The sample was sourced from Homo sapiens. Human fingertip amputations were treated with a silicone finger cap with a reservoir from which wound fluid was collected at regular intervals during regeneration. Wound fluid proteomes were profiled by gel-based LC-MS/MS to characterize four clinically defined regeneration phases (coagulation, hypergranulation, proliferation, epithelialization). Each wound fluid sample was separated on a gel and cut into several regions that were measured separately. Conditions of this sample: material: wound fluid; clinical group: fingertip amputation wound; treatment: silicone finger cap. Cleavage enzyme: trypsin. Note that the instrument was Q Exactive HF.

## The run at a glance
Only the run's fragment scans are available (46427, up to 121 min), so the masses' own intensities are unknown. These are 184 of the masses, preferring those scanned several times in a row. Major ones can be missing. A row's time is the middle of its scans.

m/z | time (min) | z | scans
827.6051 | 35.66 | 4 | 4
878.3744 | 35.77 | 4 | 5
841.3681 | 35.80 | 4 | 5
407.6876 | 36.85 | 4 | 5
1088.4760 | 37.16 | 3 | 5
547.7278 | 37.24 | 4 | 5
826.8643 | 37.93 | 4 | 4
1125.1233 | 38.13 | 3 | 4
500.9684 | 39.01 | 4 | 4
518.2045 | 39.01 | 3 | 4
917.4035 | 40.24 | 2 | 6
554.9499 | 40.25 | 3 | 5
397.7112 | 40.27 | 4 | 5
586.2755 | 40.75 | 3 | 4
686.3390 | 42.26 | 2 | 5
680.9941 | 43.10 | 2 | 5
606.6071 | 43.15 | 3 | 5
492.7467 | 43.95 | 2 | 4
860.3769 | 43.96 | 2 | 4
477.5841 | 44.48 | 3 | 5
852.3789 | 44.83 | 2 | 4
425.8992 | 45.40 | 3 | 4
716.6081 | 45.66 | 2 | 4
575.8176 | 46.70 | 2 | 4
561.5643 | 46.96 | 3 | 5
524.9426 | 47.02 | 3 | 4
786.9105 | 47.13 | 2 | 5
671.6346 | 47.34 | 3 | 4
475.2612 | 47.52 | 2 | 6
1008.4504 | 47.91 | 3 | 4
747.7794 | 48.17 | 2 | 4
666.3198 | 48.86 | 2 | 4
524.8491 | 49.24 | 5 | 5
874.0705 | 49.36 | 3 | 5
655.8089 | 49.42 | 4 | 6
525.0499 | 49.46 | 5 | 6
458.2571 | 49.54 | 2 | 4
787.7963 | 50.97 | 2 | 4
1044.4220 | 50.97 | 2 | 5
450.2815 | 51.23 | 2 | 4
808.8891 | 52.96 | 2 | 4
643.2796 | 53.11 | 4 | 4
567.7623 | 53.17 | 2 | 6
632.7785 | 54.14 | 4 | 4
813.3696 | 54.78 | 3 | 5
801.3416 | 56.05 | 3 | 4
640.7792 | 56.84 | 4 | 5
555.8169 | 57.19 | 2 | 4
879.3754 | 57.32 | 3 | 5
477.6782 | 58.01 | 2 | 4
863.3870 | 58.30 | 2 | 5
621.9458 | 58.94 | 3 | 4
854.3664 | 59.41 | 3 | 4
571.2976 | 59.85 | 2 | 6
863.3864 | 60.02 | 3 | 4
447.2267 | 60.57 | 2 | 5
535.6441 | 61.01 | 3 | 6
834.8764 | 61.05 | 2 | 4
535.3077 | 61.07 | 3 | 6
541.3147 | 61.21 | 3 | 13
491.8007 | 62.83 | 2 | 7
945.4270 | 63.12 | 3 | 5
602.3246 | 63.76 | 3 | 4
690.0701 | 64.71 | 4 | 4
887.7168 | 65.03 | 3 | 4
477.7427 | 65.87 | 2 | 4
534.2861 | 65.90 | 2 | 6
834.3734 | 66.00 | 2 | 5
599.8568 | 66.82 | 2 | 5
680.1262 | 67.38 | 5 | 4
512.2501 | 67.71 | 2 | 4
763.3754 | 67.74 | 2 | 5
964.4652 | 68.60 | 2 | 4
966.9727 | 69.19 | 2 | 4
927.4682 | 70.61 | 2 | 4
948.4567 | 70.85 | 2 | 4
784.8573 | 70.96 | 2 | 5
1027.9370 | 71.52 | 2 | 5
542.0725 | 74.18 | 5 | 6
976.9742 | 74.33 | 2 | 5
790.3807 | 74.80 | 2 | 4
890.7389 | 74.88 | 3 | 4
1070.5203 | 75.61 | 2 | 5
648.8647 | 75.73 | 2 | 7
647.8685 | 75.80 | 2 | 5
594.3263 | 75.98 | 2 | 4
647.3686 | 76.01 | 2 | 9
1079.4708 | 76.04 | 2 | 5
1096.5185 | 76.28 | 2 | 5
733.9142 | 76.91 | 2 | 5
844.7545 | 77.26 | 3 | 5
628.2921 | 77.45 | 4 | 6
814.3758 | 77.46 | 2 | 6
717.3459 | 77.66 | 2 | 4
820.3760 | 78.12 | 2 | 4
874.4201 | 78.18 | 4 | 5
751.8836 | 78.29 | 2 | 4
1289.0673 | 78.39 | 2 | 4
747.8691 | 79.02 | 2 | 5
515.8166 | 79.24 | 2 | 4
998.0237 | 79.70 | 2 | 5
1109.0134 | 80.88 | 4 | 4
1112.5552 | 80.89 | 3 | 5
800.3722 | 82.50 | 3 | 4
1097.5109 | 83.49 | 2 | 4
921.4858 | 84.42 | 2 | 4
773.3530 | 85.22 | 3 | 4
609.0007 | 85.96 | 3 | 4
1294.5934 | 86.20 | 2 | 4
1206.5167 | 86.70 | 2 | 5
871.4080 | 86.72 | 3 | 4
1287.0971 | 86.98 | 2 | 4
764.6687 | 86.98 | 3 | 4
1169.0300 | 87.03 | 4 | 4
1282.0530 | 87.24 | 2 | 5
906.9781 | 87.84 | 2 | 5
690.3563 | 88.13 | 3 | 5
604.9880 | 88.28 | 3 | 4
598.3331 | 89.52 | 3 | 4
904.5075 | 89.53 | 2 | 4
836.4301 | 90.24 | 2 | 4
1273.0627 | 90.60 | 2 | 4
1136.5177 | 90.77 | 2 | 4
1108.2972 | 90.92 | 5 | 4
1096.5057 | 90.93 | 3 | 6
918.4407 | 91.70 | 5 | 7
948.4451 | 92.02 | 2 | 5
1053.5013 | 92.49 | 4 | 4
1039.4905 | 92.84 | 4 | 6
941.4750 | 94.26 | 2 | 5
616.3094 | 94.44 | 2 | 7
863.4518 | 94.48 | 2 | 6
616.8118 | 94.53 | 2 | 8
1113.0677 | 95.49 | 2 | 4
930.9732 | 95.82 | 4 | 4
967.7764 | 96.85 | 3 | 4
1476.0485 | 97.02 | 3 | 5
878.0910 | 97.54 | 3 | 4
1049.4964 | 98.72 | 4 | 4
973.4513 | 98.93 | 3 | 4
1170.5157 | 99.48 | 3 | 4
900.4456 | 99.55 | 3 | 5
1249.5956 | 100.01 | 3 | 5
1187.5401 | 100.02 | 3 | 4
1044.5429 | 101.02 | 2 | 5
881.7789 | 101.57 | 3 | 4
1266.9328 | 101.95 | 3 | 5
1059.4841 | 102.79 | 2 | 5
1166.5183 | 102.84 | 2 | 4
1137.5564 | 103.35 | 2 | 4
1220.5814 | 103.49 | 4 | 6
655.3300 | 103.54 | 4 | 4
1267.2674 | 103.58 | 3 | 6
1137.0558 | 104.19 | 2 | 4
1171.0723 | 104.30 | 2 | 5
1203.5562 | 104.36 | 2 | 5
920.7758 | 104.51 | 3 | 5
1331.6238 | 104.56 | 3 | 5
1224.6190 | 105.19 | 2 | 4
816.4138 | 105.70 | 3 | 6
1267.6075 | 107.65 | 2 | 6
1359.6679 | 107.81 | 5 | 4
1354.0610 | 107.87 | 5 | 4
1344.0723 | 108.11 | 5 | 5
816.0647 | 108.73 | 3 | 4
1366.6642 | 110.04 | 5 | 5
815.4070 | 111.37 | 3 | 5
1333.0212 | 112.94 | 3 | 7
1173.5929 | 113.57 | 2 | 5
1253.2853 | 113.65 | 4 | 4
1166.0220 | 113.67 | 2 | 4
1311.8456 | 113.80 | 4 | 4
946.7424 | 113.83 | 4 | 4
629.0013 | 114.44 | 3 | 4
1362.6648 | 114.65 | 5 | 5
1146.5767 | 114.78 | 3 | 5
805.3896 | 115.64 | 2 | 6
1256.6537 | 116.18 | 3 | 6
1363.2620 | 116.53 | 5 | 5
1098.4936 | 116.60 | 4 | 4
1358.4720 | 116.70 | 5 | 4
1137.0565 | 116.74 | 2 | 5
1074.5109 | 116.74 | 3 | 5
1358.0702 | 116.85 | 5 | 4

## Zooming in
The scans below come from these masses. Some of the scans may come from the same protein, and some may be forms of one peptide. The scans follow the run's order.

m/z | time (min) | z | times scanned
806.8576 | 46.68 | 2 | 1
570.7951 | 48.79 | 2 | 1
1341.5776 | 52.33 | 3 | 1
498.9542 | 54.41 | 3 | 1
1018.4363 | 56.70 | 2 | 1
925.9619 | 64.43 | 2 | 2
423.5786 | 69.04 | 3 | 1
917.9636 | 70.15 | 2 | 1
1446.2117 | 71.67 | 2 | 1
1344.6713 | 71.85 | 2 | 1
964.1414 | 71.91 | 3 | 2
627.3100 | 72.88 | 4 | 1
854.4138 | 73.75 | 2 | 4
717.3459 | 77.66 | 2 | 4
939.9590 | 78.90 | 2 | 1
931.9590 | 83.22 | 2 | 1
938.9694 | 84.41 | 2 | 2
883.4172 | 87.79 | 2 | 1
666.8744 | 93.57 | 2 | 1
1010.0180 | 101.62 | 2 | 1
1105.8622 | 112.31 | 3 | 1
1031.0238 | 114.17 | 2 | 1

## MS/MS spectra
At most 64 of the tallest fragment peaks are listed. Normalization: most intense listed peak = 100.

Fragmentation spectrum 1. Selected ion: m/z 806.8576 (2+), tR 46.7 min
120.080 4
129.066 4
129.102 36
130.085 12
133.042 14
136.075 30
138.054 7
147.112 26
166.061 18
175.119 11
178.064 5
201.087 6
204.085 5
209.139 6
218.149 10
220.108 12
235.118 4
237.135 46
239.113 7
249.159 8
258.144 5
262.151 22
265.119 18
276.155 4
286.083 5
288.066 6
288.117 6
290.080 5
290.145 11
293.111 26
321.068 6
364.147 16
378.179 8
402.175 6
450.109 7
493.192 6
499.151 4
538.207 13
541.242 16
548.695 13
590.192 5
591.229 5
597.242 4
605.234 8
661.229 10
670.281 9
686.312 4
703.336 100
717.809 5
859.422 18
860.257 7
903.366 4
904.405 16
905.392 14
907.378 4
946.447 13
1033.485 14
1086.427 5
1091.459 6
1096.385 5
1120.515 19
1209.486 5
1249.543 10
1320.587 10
Labelled peaks:
- 136.075: imm. Y
- 175.119: y1+
- 201.087: internal EA
- 262.151: y2+
- 265.119: a2+
- 288.117: internal AES
- 293.111: b2+
- 364.147: b3+
- 493.192: b4+
- 686.312: y7-NH3+
- 703.336: y7+
- 859.422: y9+
- 946.447: y10+
- 1033.485: y11+
- 1120.515: y12+
- 1249.543: y13+
- 1320.587: y14+
Best match: YEAESSSGVPGTADSR - very strong

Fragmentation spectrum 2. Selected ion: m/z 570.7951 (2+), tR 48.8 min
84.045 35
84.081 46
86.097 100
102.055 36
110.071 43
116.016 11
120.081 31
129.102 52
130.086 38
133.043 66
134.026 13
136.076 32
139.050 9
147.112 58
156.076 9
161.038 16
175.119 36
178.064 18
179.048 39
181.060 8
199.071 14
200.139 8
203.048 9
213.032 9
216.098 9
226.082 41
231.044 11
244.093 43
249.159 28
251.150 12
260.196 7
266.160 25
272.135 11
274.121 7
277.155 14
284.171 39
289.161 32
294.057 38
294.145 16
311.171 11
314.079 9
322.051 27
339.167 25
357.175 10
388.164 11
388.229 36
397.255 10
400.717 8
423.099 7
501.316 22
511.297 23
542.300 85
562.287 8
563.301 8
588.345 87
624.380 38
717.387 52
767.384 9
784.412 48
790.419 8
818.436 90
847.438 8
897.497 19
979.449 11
Labelled peaks:
- 84.045: imm. E-H2O
- 84.081: imm. K-NH3
- 86.097: imm. L/I
- 102.055: a1+
- 110.071: imm. H
- 129.102: y1-H2O+
- 130.086: y1-NH3+
- 133.043: imm. C(cam)
- 147.112: y1+
- 216.098: a2+
- 226.082: b2-H2O+
- 244.093: b2+
- 266.160: y2-H2O+
- 284.171: y2+
- 339.167: b3-H2O+
- 357.175: b3+
- 388.164: internal NLC(cam)
- 397.255: y3+
- 511.297: y4+
- 624.380: y5+
- 767.384: y6-NH3+
- 784.412: y6+
- 897.497: y7+
Best match: ENLC(cam)LNLHK - very strong

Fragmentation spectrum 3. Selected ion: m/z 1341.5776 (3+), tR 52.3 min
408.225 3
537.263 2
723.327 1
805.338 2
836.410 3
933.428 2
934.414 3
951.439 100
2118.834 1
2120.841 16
Labelled peaks:
- 951.439: y16++
- 2120.841: b17+
Best match: SPPEEPPDFC(cam)C(cam)PKC(cam)QYQAPDMDTLQIHVMEC(cam)IE at M+1 - weak

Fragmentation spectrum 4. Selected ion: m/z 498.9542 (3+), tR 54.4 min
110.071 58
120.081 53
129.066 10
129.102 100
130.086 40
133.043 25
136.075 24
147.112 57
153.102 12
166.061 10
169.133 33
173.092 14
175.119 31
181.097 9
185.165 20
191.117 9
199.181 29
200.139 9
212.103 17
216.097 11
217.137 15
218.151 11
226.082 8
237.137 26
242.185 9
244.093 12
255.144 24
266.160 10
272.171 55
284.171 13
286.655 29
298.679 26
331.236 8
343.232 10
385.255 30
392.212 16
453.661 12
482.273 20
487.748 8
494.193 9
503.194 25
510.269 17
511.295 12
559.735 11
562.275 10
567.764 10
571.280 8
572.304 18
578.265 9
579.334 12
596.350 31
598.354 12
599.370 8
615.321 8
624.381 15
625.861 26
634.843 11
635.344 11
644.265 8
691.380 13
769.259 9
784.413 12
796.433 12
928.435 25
Relative to scan 2, this peptide measures about 354.27 Da heavier. The peaks in common include scan 2's y1+, y2+, y4+, y5+ and y6+. Shifted by that mass: scan 2's b2+ to 598.354 (b5+ here).
Labelled peaks:
- 110.071: imm. H
- 129.102: y1-H2O+
- 130.086: y1-NH3+
- 133.043: imm. C(cam)
- 147.112: y1+
- 169.133: b3-H2O++
- 199.181: a2+
- 266.160: y2-H2O+
- 284.171: y2+
- 511.295: y4+
- 562.275: y9-NH3++
- 598.354: b5+
- 624.381: y5+
- 634.843: y10++
- 635.344: y10++ 13C
- 691.380: y11++
- 784.413: y6+
Best match: LLKENLC(cam)LNLHK - very strong

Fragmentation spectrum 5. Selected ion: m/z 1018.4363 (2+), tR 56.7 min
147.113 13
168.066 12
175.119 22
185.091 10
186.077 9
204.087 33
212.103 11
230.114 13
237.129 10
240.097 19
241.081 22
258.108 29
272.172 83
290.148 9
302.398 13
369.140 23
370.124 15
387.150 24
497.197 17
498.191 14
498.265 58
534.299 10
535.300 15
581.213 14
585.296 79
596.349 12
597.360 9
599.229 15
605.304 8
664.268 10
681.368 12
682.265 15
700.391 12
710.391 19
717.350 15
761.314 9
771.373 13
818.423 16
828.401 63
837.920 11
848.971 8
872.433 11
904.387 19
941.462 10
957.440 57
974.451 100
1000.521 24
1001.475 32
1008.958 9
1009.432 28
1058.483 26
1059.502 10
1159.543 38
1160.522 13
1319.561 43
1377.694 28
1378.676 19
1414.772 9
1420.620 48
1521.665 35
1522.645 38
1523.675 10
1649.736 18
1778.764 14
Labelled peaks:
- 175.119: y1+
- 185.091: internal SP
- 230.114: a2+
- 240.097: b2-H2O+
- 241.081: b2-NH3+
- 258.108: b2+
- 272.172: y2+
- 369.140: b3-H2O+
- 370.124: b3-NH3+
- 387.150: b3+
- 497.197: b4-H2O+
- 498.191: b4-NH3+
- 498.265: y4+
- 585.296: y5+
- 599.229: b5-NH3+
- 771.373: y6+
- 828.401: y7+
- 957.440: y8+
- 1009.432: precursor-H2O++
- 1058.483: y9+
- 1159.543: y10+
- 1319.561: y11+
- 1420.620: y12+
- 1521.665: y13+
- 1649.736: y14+
- 1778.764: y15+
Best match: QEEQTTC(cam)TTEGWSPEPR - very strong

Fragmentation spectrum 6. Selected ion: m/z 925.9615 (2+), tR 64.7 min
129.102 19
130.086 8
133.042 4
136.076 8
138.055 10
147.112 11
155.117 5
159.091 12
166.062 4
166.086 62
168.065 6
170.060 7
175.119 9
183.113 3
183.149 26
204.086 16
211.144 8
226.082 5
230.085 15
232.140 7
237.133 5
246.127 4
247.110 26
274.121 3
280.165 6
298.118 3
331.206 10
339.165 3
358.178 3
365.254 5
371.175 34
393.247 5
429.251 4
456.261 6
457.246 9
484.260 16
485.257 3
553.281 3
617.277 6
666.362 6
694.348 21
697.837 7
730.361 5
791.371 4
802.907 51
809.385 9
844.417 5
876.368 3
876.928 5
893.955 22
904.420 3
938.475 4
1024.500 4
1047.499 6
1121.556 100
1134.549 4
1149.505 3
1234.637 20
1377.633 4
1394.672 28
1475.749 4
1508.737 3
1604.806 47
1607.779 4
Labelled peaks:
- 133.042: imm. C(cam)
- 136.076: imm. Y
- 175.119: y1+
- 183.113: b2-CH4SO+
- 183.149: internal PI-CO
- 211.144: internal PI
- 232.140: y2+
- 246.127: internal IC(cam)-CO
- 247.110: b2+
- 274.121: internal IC(cam)
- 280.165: b3-CH4SO+
- 331.206: y3+
- 358.178: internal M(ox)PI
- 371.175: internal PIC(cam)
- 393.247: b4-CH4SO+
- 429.251: a4+
- 457.246: b4+
- 484.260: internal PIC(cam)L
- 553.281: b5-CH4SO+
- 617.277: b5+
- 666.362: b6-CH4SO+
- 694.348: y6+
- 697.837: y12++
- 730.361: b6+
- 791.371: y7-H2O+
- 802.907: y14++
- 809.385: y7+
- 893.955: precursor-CH4SO++
- 1024.500: y9+
- 1121.556: y10+
- 1234.637: y11+
- 1377.633: y12-NH3+
- 1394.672: y12+
- 1604.806: y14+
Best match: VM(ox)PIC(cam)LPSKDYAEVGR - very strong

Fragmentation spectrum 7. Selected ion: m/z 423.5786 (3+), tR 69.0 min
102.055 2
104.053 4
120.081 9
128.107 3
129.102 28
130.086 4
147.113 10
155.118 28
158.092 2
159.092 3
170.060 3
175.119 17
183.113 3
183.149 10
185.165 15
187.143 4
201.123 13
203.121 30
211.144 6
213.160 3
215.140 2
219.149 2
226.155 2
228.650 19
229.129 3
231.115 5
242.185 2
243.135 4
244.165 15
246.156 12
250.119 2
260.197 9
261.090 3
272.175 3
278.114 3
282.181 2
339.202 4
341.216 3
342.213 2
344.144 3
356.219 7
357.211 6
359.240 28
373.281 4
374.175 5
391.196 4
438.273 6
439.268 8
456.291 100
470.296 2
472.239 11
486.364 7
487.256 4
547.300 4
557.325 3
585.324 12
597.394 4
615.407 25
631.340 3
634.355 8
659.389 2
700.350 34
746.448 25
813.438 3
Labelled peaks:
- 102.055: imm. E
- 158.092: y1-NH3+
- 175.119: y1+
- 183.149: internal IP-CO
- 201.123: a2+
- 211.144: internal IP
- 228.650: y4++
- 229.129: y2-NH3+
- 242.185: internal LK
- 246.156: y2+
- 282.181: internal PLA
- 339.202: b3-H2O+
- 342.213: y3-NH3+
- 344.144: internal VED
- 357.211: b3+
- 359.240: y3+
- 438.273: b4-H2O+
- 439.268: y4-NH3+
- 456.291: y4+
- 470.296: internal LKVE
- 472.239: internal KVED
- 557.325: a5+
- 585.324: b5+
- 700.350: b6+
- 813.438: b7+
Best match: DLKVEDIPLAR - very strong

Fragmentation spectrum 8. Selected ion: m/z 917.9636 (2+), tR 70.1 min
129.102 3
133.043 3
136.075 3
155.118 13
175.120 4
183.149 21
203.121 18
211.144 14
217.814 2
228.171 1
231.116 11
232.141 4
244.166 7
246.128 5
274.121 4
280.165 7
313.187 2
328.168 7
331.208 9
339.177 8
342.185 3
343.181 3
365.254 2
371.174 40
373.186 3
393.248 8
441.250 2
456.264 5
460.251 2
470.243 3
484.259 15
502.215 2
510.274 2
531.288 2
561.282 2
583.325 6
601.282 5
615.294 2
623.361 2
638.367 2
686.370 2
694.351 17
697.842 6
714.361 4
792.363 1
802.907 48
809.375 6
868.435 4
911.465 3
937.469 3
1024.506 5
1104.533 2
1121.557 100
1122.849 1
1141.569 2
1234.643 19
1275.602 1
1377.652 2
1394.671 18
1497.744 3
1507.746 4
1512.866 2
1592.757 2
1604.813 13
Relative to scan 6, the neutral mass is about 16.00 Da lighter. The peaks in common include that scan's y7+, y9+, y10+, y11+, y12+, y12++, y14+ and y14++. Shifted by that mass: scan 6's b2+ to 231.116, b4+ to 441.250, b5+ to 601.282, b6+ to 714.361.
Labelled peaks:
- 133.043: imm. C(cam)
- 136.075: imm. Y
- 175.120: y1+
- 183.149: internal PI-CO
- 203.121: a2+
- 211.144: internal PI
- 231.116: b2+
- 232.141: y2+
- 246.128: internal IC(cam)-CO
- 274.121: internal IC(cam)
- 313.187: internal PSK
- 328.168: b3+
- 331.208: y3+
- 342.185: internal MPI
- 371.174: internal PIC(cam)
- 441.250: b4+
- 460.251: y4+
- 484.259: internal PIC(cam)L
- 502.215: internal MPIC(cam)
- 531.288: y5+
- 561.282: y10++
- 601.282: b5+
- 686.370: a6+
- 694.351: y6+
- 697.842: y12++
- 714.361: b6+
- 802.907: y14++
- 809.375: y7+
- 868.435: y15++
- 937.469: y8+
- 1024.506: y9+
- 1104.533: y10-NH3+
- 1121.557: y10+
- 1141.569: b10+
- 1234.643: y11+
- 1377.652: y12-NH3+
- 1394.671: y12+
- 1507.746: y13+
- 1604.813: y14+
Best match: VMPIC(cam)LPSKDYAEVGR - very strong

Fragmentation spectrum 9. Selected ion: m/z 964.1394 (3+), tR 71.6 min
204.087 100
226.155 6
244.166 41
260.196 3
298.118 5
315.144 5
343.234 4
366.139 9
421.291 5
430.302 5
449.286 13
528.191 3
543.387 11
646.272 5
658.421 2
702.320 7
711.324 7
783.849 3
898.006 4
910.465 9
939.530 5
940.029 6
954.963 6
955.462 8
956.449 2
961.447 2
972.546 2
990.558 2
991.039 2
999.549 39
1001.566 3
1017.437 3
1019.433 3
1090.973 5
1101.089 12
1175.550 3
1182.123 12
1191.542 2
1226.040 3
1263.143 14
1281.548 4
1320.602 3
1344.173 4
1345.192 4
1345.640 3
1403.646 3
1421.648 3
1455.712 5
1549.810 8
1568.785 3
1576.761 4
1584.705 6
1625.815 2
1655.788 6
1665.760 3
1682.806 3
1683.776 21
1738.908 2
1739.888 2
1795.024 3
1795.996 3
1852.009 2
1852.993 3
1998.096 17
Labelled peaks:
- 204.087: HexNAc oxonium
- 260.196: y2+
- 366.139: HexHexNAc oxonium
- 421.291: a4+
- 430.302: y4+
- 449.286: b4+
- 528.191: Hex2HexNAc oxonium
- 543.387: y5+
- 898.006: Y0++
- 999.549: Y1++
- 1101.089: Y2++
- 1182.123: Y3++
- 1263.143: Y4++
- 1344.173: Y5++
- 1795.024: Y0+
- 1998.096: Y1+
Best match: VVLHPN(HexNAc3Hex3)YSQVDIGLIK - strong

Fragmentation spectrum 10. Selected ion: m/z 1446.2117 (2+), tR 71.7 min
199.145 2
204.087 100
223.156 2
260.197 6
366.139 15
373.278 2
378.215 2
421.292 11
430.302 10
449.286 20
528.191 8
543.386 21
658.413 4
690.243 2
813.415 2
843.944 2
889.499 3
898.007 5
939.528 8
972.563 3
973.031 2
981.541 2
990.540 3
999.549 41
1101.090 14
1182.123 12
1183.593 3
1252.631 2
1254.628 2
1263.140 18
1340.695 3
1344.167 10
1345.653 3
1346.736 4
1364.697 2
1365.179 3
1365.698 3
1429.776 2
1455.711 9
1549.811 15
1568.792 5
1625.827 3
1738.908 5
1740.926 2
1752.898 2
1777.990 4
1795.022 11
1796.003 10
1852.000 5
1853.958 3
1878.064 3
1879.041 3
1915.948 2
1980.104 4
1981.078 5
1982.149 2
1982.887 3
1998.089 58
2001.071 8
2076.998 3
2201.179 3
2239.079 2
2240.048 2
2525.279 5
Labelled peaks:
- 199.145: b2+
- 204.087: HexNAc oxonium
- 260.197: y2+
- 366.139: HexHexNAc oxonium
- 373.278: y3+
- 421.292: a4+
- 430.302: y4+
- 449.286: b4+
- 528.191: Hex2HexNAc oxonium
- 543.386: y5+
- 658.413: y6+
- 898.007: Y0++
- 972.563: y9+
- 999.549: Y1++
- 1101.090: Y2++
- 1182.123: Y3++
- 1252.631: b11+
- 1263.140: Y4++
- 1344.167: Y5++
- 1346.736: y12+
- 1795.022: Y0+
- 1998.089: Y1+
- 2201.179: Y2+
- 2525.279: Y4+
Best match: VVLHPN(HexNAc3Hex3)YSQVDIGLIK at M+1 - strong

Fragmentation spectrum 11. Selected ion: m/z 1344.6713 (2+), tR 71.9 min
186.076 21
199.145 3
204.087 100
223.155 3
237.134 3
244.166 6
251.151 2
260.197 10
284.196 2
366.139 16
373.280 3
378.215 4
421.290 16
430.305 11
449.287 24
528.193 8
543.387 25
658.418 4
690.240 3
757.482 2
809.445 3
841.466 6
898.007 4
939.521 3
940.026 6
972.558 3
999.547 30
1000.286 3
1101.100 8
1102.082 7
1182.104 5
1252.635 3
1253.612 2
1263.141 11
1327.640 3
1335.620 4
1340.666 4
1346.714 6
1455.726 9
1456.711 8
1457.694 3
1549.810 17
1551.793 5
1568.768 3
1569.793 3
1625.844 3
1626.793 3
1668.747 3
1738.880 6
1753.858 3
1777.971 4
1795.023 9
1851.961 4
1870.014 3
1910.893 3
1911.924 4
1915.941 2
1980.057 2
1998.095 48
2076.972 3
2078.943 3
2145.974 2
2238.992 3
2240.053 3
Labelled peaks:
- 186.076: HexNAc-H2O oxonium
- 199.145: b2+
- 204.087: HexNAc oxonium
- 223.155: internal LH-CO
- 251.151: internal LH
- 260.197: y2+
- 284.196: internal IGL
- 366.139: HexHexNAc oxonium
- 373.280: y3+
- 421.290: a4+
- 430.305: y4+
- 449.287: b4+
- 528.193: Hex2HexNAc oxonium
- 543.387: y5+
- 658.418: y6+
- 757.482: y7+
- 898.007: Y0++
- 999.547: Y1++
- 1101.100: Y2++
- 1182.104: Y3++
- 1252.635: b11+
- 1263.141: Y4++
- 1795.023: Y0+
- 1998.095: Y1+
Best match: VVLHPN(HexNAc2Hex3)YSQVDIGLIK at M+1 - strong

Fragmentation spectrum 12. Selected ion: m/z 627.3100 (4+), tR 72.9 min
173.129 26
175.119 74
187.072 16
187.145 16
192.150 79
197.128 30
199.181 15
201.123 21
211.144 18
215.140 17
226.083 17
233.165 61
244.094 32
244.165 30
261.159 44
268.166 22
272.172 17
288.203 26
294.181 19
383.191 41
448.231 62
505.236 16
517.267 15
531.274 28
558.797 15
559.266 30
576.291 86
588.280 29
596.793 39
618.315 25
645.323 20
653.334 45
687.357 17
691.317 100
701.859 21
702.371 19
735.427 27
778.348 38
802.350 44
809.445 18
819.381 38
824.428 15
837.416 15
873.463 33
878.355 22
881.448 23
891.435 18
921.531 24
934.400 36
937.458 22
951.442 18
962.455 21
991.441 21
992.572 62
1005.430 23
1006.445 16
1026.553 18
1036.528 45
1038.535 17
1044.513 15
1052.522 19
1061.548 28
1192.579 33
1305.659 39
Labelled peaks:
- 175.119: y1+
- 187.072: internal AD
- 197.128: internal PV
- 211.144: internal LP
- 244.094: internal DQ
- 268.166: internal PVA
- 288.203: y2+
- 383.191: internal PVAD
- 448.231: y3+
- 531.274: b8++
- 559.266: y4-NH3+
- 576.291: y4+
- 588.280: b9-NH3++
- 596.793: b9++
- 653.334: b10++
- 691.317: y5+
- 701.859: b11++
- 802.350: y6-NH3+
- 819.381: y6+
- 934.400: y7+
- 962.455: b7+
- 1005.430: y8+
- 1044.513: b8-NH3+
- 1061.548: b8+
- 1192.579: b9+
- 1305.659: b10+
Best match: FTDHLK(cam)YVMLPVADQDQC(cam)IR - very weak; alternatively FTDH(cam)LKYVMLPVADQDQC(cam)IR - very weak; alternatively (cam)-FTDHLKYVMLPVADQDQC(cam)IR - very weak; alternatively FTD(cam)HLKYVMLPVADQDQC(cam)IR - very weak
Too few site-determining ions to place the modification firmly.

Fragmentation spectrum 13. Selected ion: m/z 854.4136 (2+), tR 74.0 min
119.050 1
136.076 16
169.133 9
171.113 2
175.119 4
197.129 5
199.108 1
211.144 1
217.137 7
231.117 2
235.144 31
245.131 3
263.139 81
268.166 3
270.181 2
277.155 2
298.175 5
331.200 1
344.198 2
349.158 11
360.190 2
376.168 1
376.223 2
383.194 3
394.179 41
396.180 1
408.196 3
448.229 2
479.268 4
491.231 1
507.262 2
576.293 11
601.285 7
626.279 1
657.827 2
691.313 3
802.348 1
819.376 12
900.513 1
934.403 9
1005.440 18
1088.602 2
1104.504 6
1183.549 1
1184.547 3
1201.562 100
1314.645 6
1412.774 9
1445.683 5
Labelled peaks:
- 136.076: imm. Y
- 169.133: internal PV-CO
- 171.113: internal VA
- 175.119: y1+
- 197.129: internal PV
- 211.144: internal LP
- 231.117: internal VM
- 235.144: a2+
- 245.131: b2-H2O+
- 263.139: b2+
- 268.166: internal PVA
- 344.198: internal VML
- 376.168: b3-H2O+
- 383.194: internal PVAD
- 394.179: b3+
- 448.229: y3+
- 479.268: a4+
- 507.262: b4+
- 576.293: y4+
- 601.285: y10++
- 626.279: internal PVADQD
- 657.827: y11++
- 691.313: y5+
- 802.348: y6-NH3+
- 819.376: y6+
- 934.403: y7+
- 1005.440: y8+
- 1104.504: y9+
- 1183.549: y10-H2O+
- 1201.562: y10+
- 1314.645: y11+
- 1445.683: y12+
Best match: YVMLPVADQDQC(cam)IR - very strong

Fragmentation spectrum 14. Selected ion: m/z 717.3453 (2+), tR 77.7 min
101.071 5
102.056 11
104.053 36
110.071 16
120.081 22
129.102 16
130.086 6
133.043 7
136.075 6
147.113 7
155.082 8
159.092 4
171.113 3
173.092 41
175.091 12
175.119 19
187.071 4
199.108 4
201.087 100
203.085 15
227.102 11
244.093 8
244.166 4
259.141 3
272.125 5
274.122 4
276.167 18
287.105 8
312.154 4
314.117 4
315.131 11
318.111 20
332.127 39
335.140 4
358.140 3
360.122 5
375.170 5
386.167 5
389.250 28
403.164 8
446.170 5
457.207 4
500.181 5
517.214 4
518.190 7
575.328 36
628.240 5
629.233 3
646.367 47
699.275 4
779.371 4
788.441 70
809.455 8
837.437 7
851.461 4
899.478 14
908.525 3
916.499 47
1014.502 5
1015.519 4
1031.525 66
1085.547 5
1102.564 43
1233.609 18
Labelled peaks:
- 101.071: imm. Q
- 102.056: imm. E
- 104.053: imm. M
- 159.092: imm. W
- 173.092: a2+
- 175.091: internal MA-CO
- 175.119: y1+
- 187.071: internal AD
- 201.087: b2+
- 203.085: internal MA
- 244.093: internal DQ
- 259.141: y2-NH3+
- 276.167: y2+
- 314.117: b3-H2O+
- 315.131: internal ADQ
- 318.111: internal MAD
- 332.127: b3+
- 375.170: a4+
- 386.167: internal ADQA
- 389.250: y3+
- 403.164: b4+
- 446.170: internal MADQ
- 500.181: b5-H2O+
- 518.190: b5+
- 575.328: y4+
- 628.240: b6-H2O+
- 646.367: y5+
- 699.275: b7-H2O+
- 788.441: y7+
- 899.478: y8-NH3+
- 916.499: y8+
- 1014.502: y9-NH3+
- 1031.525: y9+
- 1102.564: y10+
- 1233.609: y11+
Best match: AEMADQAAAWLTR - very strong

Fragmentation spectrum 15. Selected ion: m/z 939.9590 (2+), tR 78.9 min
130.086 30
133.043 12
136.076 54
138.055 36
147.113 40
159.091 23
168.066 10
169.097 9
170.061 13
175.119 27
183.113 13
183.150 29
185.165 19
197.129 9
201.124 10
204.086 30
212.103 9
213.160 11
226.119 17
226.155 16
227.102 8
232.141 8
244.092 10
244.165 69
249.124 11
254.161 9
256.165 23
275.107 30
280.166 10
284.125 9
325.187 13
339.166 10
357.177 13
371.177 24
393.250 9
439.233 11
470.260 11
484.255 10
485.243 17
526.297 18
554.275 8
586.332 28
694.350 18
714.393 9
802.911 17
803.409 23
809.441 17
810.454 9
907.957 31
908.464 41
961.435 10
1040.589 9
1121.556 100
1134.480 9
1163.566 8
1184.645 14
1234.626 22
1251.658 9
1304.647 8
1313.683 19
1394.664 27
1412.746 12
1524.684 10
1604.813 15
Labelled peaks:
- 133.043: imm. C(cam)
- 136.076: imm. Y
- 175.119: y1+
- 232.141: y2+
- 275.107: b2+
- 357.177: internal AEVG
- 371.177: internal PIC(cam)
- 484.255: internal PIC(cam)L
- 485.243: b4+
- 694.350: y6+
- 802.911: y14++
- 803.409: y14++ 13C
- 907.957: precursor-CH4SO++
- 908.464: precursor-CH4SO++ 13C
- 1121.556: y10+
- 1234.626: y11+
- 1394.664: y12+
- 1604.813: y14+
Best match: (fo)-VM(ox)PIC(cam)LPSKDYAEVGR - weak

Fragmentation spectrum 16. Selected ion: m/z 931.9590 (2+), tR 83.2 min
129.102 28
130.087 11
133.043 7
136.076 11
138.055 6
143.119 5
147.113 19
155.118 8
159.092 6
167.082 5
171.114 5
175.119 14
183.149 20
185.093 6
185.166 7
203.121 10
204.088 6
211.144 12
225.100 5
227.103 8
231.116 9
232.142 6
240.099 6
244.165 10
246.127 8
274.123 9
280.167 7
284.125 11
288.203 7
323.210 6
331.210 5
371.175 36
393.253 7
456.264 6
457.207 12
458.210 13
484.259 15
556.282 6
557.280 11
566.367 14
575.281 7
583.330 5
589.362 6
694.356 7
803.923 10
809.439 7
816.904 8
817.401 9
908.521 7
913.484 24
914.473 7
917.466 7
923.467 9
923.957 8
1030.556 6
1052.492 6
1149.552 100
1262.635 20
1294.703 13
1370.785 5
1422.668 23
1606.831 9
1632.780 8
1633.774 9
Compared with scan 8, the neutral mass is about 27.99 Da heavier. Recurring here: that scan's b2+, y1+, y2+, y3+ and y6+. Moved by the same mass, divided by the ion's charge: scan 8's y9+ to 1052.492, y10+ to 1149.552, y10++ to 575.281, y11+ to 1262.635, y12+ to 1422.668.
Labelled peaks:
- 133.043: imm. C(cam)
- 136.076: imm. Y
- 175.119: y1+
- 203.121: a2+
- 231.116: b2+
- 232.142: y2+
- 331.210: y3+
- 371.175: internal PIC(cam)
- 484.259: internal PIC(cam)L
- 575.281: y10++
- 694.356: y6+
- 816.904: y14++
- 817.401: y14++ 13C
- 1052.492: y9+
- 1149.552: y10+
- 1262.635: y11+
- 1422.668: y12+
- 1632.780: y14+
- 1633.774: y14+ 13C
Best match: VMPIC(cam)LPS(fo)KDYAEVGR - moderate; alternatively VMPIC(cam)LPSK(fo)DYAEVGR - very weak
Too few site-determining ions to place the modification firmly.

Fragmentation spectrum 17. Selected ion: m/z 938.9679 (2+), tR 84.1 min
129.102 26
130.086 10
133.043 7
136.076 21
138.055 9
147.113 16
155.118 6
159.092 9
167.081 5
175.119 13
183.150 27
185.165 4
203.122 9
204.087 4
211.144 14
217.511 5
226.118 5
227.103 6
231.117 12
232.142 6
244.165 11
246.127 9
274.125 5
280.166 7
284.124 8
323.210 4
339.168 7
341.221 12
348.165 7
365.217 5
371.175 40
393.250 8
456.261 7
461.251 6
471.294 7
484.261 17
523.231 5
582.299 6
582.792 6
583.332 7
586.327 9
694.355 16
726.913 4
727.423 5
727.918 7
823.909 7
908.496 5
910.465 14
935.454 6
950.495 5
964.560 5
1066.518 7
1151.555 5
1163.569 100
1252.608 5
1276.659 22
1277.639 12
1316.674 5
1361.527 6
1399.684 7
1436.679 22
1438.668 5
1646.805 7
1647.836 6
Compared with scan 8, this peptide measures about 42.01 Da heavier. The peaks in common include scan 8's b2+, y1+, y2+ and y6+. Shifted by that mass, divided by the ion's charge: scan 8's y9+ to 1066.518, y10+ to 1163.569, y10++ to 582.299, y11+ to 1276.659, y12+ to 1436.679.
Labelled peaks:
- 133.043: imm. C(cam)
- 136.076: imm. Y
- 175.119: y1+
- 203.122: a2+
- 231.117: b2+
- 232.142: y2+
- 371.175: internal PIC(cam)
- 484.261: internal PIC(cam)L
- 582.299: y10++
- 694.355: y6+
- 823.909: y14++
- 1066.518: y9+
- 1163.569: y10+
- 1276.659: y11+
- 1399.684: b12-H2O+
- 1436.679: y12+
- 1646.805: y14+
Best match: VMPIC(cam)LPSK(ac)DYAEVGR - strong

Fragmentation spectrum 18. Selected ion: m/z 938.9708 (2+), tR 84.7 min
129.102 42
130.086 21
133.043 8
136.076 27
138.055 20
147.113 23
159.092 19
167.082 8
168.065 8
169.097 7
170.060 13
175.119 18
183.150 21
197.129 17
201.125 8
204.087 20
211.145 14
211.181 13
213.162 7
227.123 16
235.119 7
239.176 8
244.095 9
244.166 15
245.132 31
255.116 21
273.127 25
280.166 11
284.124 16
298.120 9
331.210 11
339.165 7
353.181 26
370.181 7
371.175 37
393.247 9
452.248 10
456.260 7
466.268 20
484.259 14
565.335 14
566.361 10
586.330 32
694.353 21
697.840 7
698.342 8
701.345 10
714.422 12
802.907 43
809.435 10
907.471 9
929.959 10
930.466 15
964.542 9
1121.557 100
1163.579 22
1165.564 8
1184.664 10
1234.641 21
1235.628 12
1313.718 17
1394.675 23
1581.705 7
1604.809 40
Compared with scan 6, this peptide measures about 26.02 Da heavier. Shared peaks include scan 6's y3+, y6+, y10+, y11+, y12+, y12++, y14+ and y14++. Shifted by that mass: that scan's b2+ to 273.127.
Labelled peaks:
- 133.043: imm. C(cam)
- 136.076: imm. Y
- 175.119: y1+
- 245.132: a2+
- 255.116: b2-H2O+
- 273.127: b2+
- 331.210: y3+
- 370.181: b3+
- 371.175: internal PIC(cam)
- 484.259: internal PIC(cam)L
- 694.353: y6+
- 697.840: y12++
- 698.342: y12++ 13C
- 802.907: y14++
- 929.959: precursor-H2O++
- 930.466: precursor-H2O++ 13C
- 1121.557: y10+
- 1165.564: b10-H2O+
- 1234.641: y11+
- 1394.675: y12+
- 1604.809: y14+
Best match: (+26)-VM(ox)PIC(cam)LPSKDYAEVGR - strong

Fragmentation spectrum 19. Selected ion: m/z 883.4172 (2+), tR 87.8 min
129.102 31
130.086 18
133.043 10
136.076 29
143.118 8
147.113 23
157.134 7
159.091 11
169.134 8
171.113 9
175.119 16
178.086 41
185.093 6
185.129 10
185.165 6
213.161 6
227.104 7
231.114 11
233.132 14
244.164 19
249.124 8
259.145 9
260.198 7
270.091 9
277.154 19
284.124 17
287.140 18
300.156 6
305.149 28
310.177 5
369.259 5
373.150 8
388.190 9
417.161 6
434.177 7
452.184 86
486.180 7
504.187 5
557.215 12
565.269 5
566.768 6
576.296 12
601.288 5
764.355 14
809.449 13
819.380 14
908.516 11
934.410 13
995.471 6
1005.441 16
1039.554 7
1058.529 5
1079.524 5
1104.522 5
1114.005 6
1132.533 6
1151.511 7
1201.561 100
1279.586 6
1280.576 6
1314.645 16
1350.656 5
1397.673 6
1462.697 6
Relative to scan 13, the neutral mass is about 58.01 Da heavier. The peaks in common include scan 13's y4+, y6+, y7+, y8+, y9+, y10+, y10++ and y11+. Moved by the same mass: scan 13's b3+ to 452.184, b4+ to 565.269.
Labelled peaks:
- 133.043: imm. C(cam)
- 136.076: imm. Y
- 143.118: internal VA-CO
- 171.113: internal VA
- 175.119: y1+
- 178.086: a1+
- 277.154: a2+
- 287.140: b2-H2O+
- 305.149: b2+
- 434.177: b3-H2O+
- 452.184: b3+
- 565.269: b4+
- 576.296: y4+
- 601.288: y10++
- 819.380: y6+
- 934.410: y7+
- 1005.441: y8+
- 1104.522: y9+
- 1201.561: y10+
- 1314.645: y11+
Best match: (ac)-YVM(ox)LPVADQDQC(cam)IR - strong

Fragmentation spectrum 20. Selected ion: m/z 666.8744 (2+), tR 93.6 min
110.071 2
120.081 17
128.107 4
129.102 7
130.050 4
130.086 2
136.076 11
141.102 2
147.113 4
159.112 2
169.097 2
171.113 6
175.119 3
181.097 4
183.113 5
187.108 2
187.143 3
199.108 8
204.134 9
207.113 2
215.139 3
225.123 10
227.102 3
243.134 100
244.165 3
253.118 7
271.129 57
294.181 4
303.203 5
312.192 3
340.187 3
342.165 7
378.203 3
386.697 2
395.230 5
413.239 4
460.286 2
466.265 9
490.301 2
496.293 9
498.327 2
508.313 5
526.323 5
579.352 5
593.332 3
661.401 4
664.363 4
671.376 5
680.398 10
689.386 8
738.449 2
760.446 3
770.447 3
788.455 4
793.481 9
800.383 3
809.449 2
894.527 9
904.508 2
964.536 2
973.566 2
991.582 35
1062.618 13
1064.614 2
Labelled peaks:
- 129.102: y1-H2O+
- 130.050: a1+
- 130.086: y1-NH3+
- 136.076: imm. Y
- 141.102: internal AP-CO
- 147.113: y1+
- 169.097: internal AP
- 171.113: internal PT-CO
- 181.097: internal PT-H2O
- 187.108: y2-NH3+
- 187.143: internal TL-CO
- 199.108: internal PT
- 204.134: y2+
- 215.139: internal TL
- 243.134: a2+
- 253.118: b2-H2O+
- 271.129: b2+
- 294.181: internal PTL-H2O
- 303.203: y3+
- 312.192: internal PTL
- 342.165: b3+
- 378.203: internal TLY
- 413.239: internal PTLT
- 466.265: y4+
- 496.293: y9++
- 526.323: internal PTLTL
- 579.352: y5+
- 680.398: y6+
- 689.386: internal PTLTLY
- 793.481: y7+
- 894.527: y8+
- 973.566: y9-H2O+
- 991.582: y9+
- 1062.618: y10+
Best match: (ac)-DIAPTLTLYVGK - moderate

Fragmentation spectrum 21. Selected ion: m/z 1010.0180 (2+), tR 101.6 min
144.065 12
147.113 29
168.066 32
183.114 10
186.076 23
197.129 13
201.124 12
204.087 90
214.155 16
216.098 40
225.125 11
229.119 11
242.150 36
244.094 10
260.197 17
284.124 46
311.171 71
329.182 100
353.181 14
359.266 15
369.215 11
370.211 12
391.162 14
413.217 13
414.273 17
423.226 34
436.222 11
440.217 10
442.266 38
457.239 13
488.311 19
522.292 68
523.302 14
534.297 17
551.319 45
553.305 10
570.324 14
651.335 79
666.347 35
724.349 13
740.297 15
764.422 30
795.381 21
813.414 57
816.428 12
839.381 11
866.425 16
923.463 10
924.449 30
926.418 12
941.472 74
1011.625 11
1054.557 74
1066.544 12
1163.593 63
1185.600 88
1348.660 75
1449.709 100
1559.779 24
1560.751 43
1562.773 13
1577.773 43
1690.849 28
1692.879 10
Labelled peaks:
- 147.113: y1+
- 183.114: b2-H2O+
- 201.124: b2+
- 214.155: internal QL-CO
- 216.098: internal SQ
- 242.150: internal QL
- 244.094: internal DQ
- 260.197: y2+
- 311.171: b3-H2O+
- 329.182: b3+
- 370.211: internal QLQ
- 391.162: internal QFD
- 414.273: a4+
- 442.266: b4+
- 457.239: internal SQLQ
- 534.297: y4-NH3+
- 551.319: y4+
- 570.324: b5+
- 666.347: y5+
- 813.414: y6+
- 816.428: b7-H2O+
- 923.463: y7-H2O+
- 924.449: y7-NH3+
- 941.472: y7+
- 1054.557: y8+
- 1185.600: y9+
- 1348.660: y10+
- 1449.709: y11+
- 1560.751: y12-NH3+
- 1577.773: y12+
- 1690.849: y13+
Best match: LSQLQTYMIQFDQYIK - very strong

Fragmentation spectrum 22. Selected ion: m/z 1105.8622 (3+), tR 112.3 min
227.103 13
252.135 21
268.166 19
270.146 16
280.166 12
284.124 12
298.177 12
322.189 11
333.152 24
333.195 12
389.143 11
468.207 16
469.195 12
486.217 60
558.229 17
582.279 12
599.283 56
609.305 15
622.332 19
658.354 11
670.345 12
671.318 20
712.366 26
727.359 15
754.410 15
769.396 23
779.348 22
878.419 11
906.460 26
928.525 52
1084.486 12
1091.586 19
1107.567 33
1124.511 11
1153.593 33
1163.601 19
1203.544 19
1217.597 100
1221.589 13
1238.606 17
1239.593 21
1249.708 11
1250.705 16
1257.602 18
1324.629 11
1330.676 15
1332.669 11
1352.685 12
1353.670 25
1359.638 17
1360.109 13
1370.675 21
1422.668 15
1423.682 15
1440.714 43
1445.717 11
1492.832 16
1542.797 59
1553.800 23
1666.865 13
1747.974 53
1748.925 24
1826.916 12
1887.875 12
Labelled peaks:
- 252.135: b2-H2O+
- 270.146: b2+
- 322.189: y2+
- 468.207: b4-H2O+
- 469.195: b4-NH3+
- 486.217: b4+
- 582.279: b5-NH3+
- 622.332: y5+
- 670.345: b6+
- 727.359: b7+
- 769.396: y6+
- 906.460: y7+
- 1221.589: y10+
- 1422.668: y12+
- 1423.682: y12+ 13C
- 1887.875: y16+
Best match: (ac)-LNTDIAGLASAIDMSTNYNSDSLHFSNVFR - weak

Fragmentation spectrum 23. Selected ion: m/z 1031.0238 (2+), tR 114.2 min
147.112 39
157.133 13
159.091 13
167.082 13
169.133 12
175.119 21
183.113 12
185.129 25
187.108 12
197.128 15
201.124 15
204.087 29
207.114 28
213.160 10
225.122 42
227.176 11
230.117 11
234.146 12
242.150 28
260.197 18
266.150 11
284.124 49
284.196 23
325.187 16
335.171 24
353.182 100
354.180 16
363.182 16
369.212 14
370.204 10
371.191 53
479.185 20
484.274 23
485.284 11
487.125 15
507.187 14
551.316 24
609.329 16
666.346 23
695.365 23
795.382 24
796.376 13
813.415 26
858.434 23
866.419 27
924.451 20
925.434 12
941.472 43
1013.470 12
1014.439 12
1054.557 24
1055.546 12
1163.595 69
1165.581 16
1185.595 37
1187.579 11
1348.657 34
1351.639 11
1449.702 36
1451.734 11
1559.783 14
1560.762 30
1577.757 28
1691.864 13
Against scan 21, this peptide measures about 42.01 Da heavier. Recurring here: that scan's y5+, y6+, y7+, y8+, y9+, y10+, y11+ and y12+. Moved by the same mass: scan 21's b3+ to 371.191, b4+ to 484.274.
Labelled peaks:
- 147.112: y1+
- 225.122: b2-H2O+
- 242.150: internal QL
- 260.197: y2+
- 353.182: b3-H2O+
- 370.204: internal QLQ
- 371.191: b3+
- 484.274: b4+
- 551.316: y4+
- 666.346: y5+
- 695.365: b6-H2O+
- 796.376: y6-NH3+
- 813.415: y6+
- 858.434: b7-H2O+
- 924.451: y7-NH3+
- 941.472: y7+
- 1054.557: y8+
- 1185.595: y9+
- 1348.657: y10+
- 1449.702: y11+
- 1577.757: y12+
Best match: (ac)-LSQLQTYMIQFDQYIK - moderate

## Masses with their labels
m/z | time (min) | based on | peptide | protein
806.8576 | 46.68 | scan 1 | YEAESSSGVPGTADSR | APOB
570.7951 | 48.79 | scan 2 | ENLC(cam)LNLHK | APOB
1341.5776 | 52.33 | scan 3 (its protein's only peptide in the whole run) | SPPEEPPDFC(cam)C(cam)PKC(cam)QYQAPDMDTLQIHVMEC(cam)IE at M+1 (uncertain) | IKBKG (or a close relative), if the peptide is right (rests on one peptide)
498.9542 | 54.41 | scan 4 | LLKENLC(cam)LNLHK | APOB
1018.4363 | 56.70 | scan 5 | QEEQTTC(cam)TTEGWSPEPR | F13B
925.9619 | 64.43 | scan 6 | VM(ox)PIC(cam)LPSKDYAEVGR | HP
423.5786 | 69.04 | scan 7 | DLKVEDIPLAR | APOB
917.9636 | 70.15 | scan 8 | VMPIC(cam)LPSKDYAEVGR | HP
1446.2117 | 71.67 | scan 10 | VVLHPN(HexNAc3Hex3)YSQVDIGLIK at M+1 | HP
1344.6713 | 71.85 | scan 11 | VVLHPN(HexNAc2Hex3)YSQVDIGLIK at M+1 | HP
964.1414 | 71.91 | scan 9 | VVLHPN(HexNAc3Hex3)YSQVDIGLIK | HP
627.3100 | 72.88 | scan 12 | FTDHLK(cam)YVMLPVADQDQC(cam)IR (only a guess) | HP, if the peptide is right
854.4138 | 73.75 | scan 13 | YVMLPVADQDQC(cam)IR | HP
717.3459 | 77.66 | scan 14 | AEMADQAAAWLTR | C4B
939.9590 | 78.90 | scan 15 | (fo)-VM(ox)PIC(cam)LPSKDYAEVGR (only a guess) | HP, if the peptide is right
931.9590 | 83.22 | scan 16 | VMPIC(cam)LPS(fo)KDYAEVGR (site uncertain) | HP
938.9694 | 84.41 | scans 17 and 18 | VMPIC(cam)LPSK(ac)DYAEVGR | HP
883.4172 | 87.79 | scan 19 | (ac)-YVM(ox)LPVADQDQC(cam)IR | HP
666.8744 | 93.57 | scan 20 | (ac)-DIAPTLTLYVGK (uncertain) | HP (or a close relative), if the peptide is right
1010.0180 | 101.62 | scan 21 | LSQLQTYMIQFDQYIK | APOB
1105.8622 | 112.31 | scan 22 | (ac)-LNTDIAGLASAIDMSTNYNSDSLHFSNVFR (only a guess) | APOB, if the peptide is right
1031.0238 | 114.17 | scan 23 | (ac)-LSQLQTYMIQFDQYIK (uncertain) | APOB, if the peptide is right

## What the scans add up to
- Scans 1, 2, 4, 7 and 21: 5 peptides of Apolipoprotein B-100 (APOB, P04114). These scans cover residues 56-71, 2171-2186, 2695-2705 and 4347-4358 of its 4563 residues. Scans 22 and 23 may belong here too.
- Scans 6, 8, 9, 10, 11, 13, 16, 17, 18 and 19: 3 peptides of Haptoglobin (HP, P00738). These scans cover residues 236-251, 262-277 and 298-311 of its 406 residues. Scans 12, 15 and 20 may belong here too.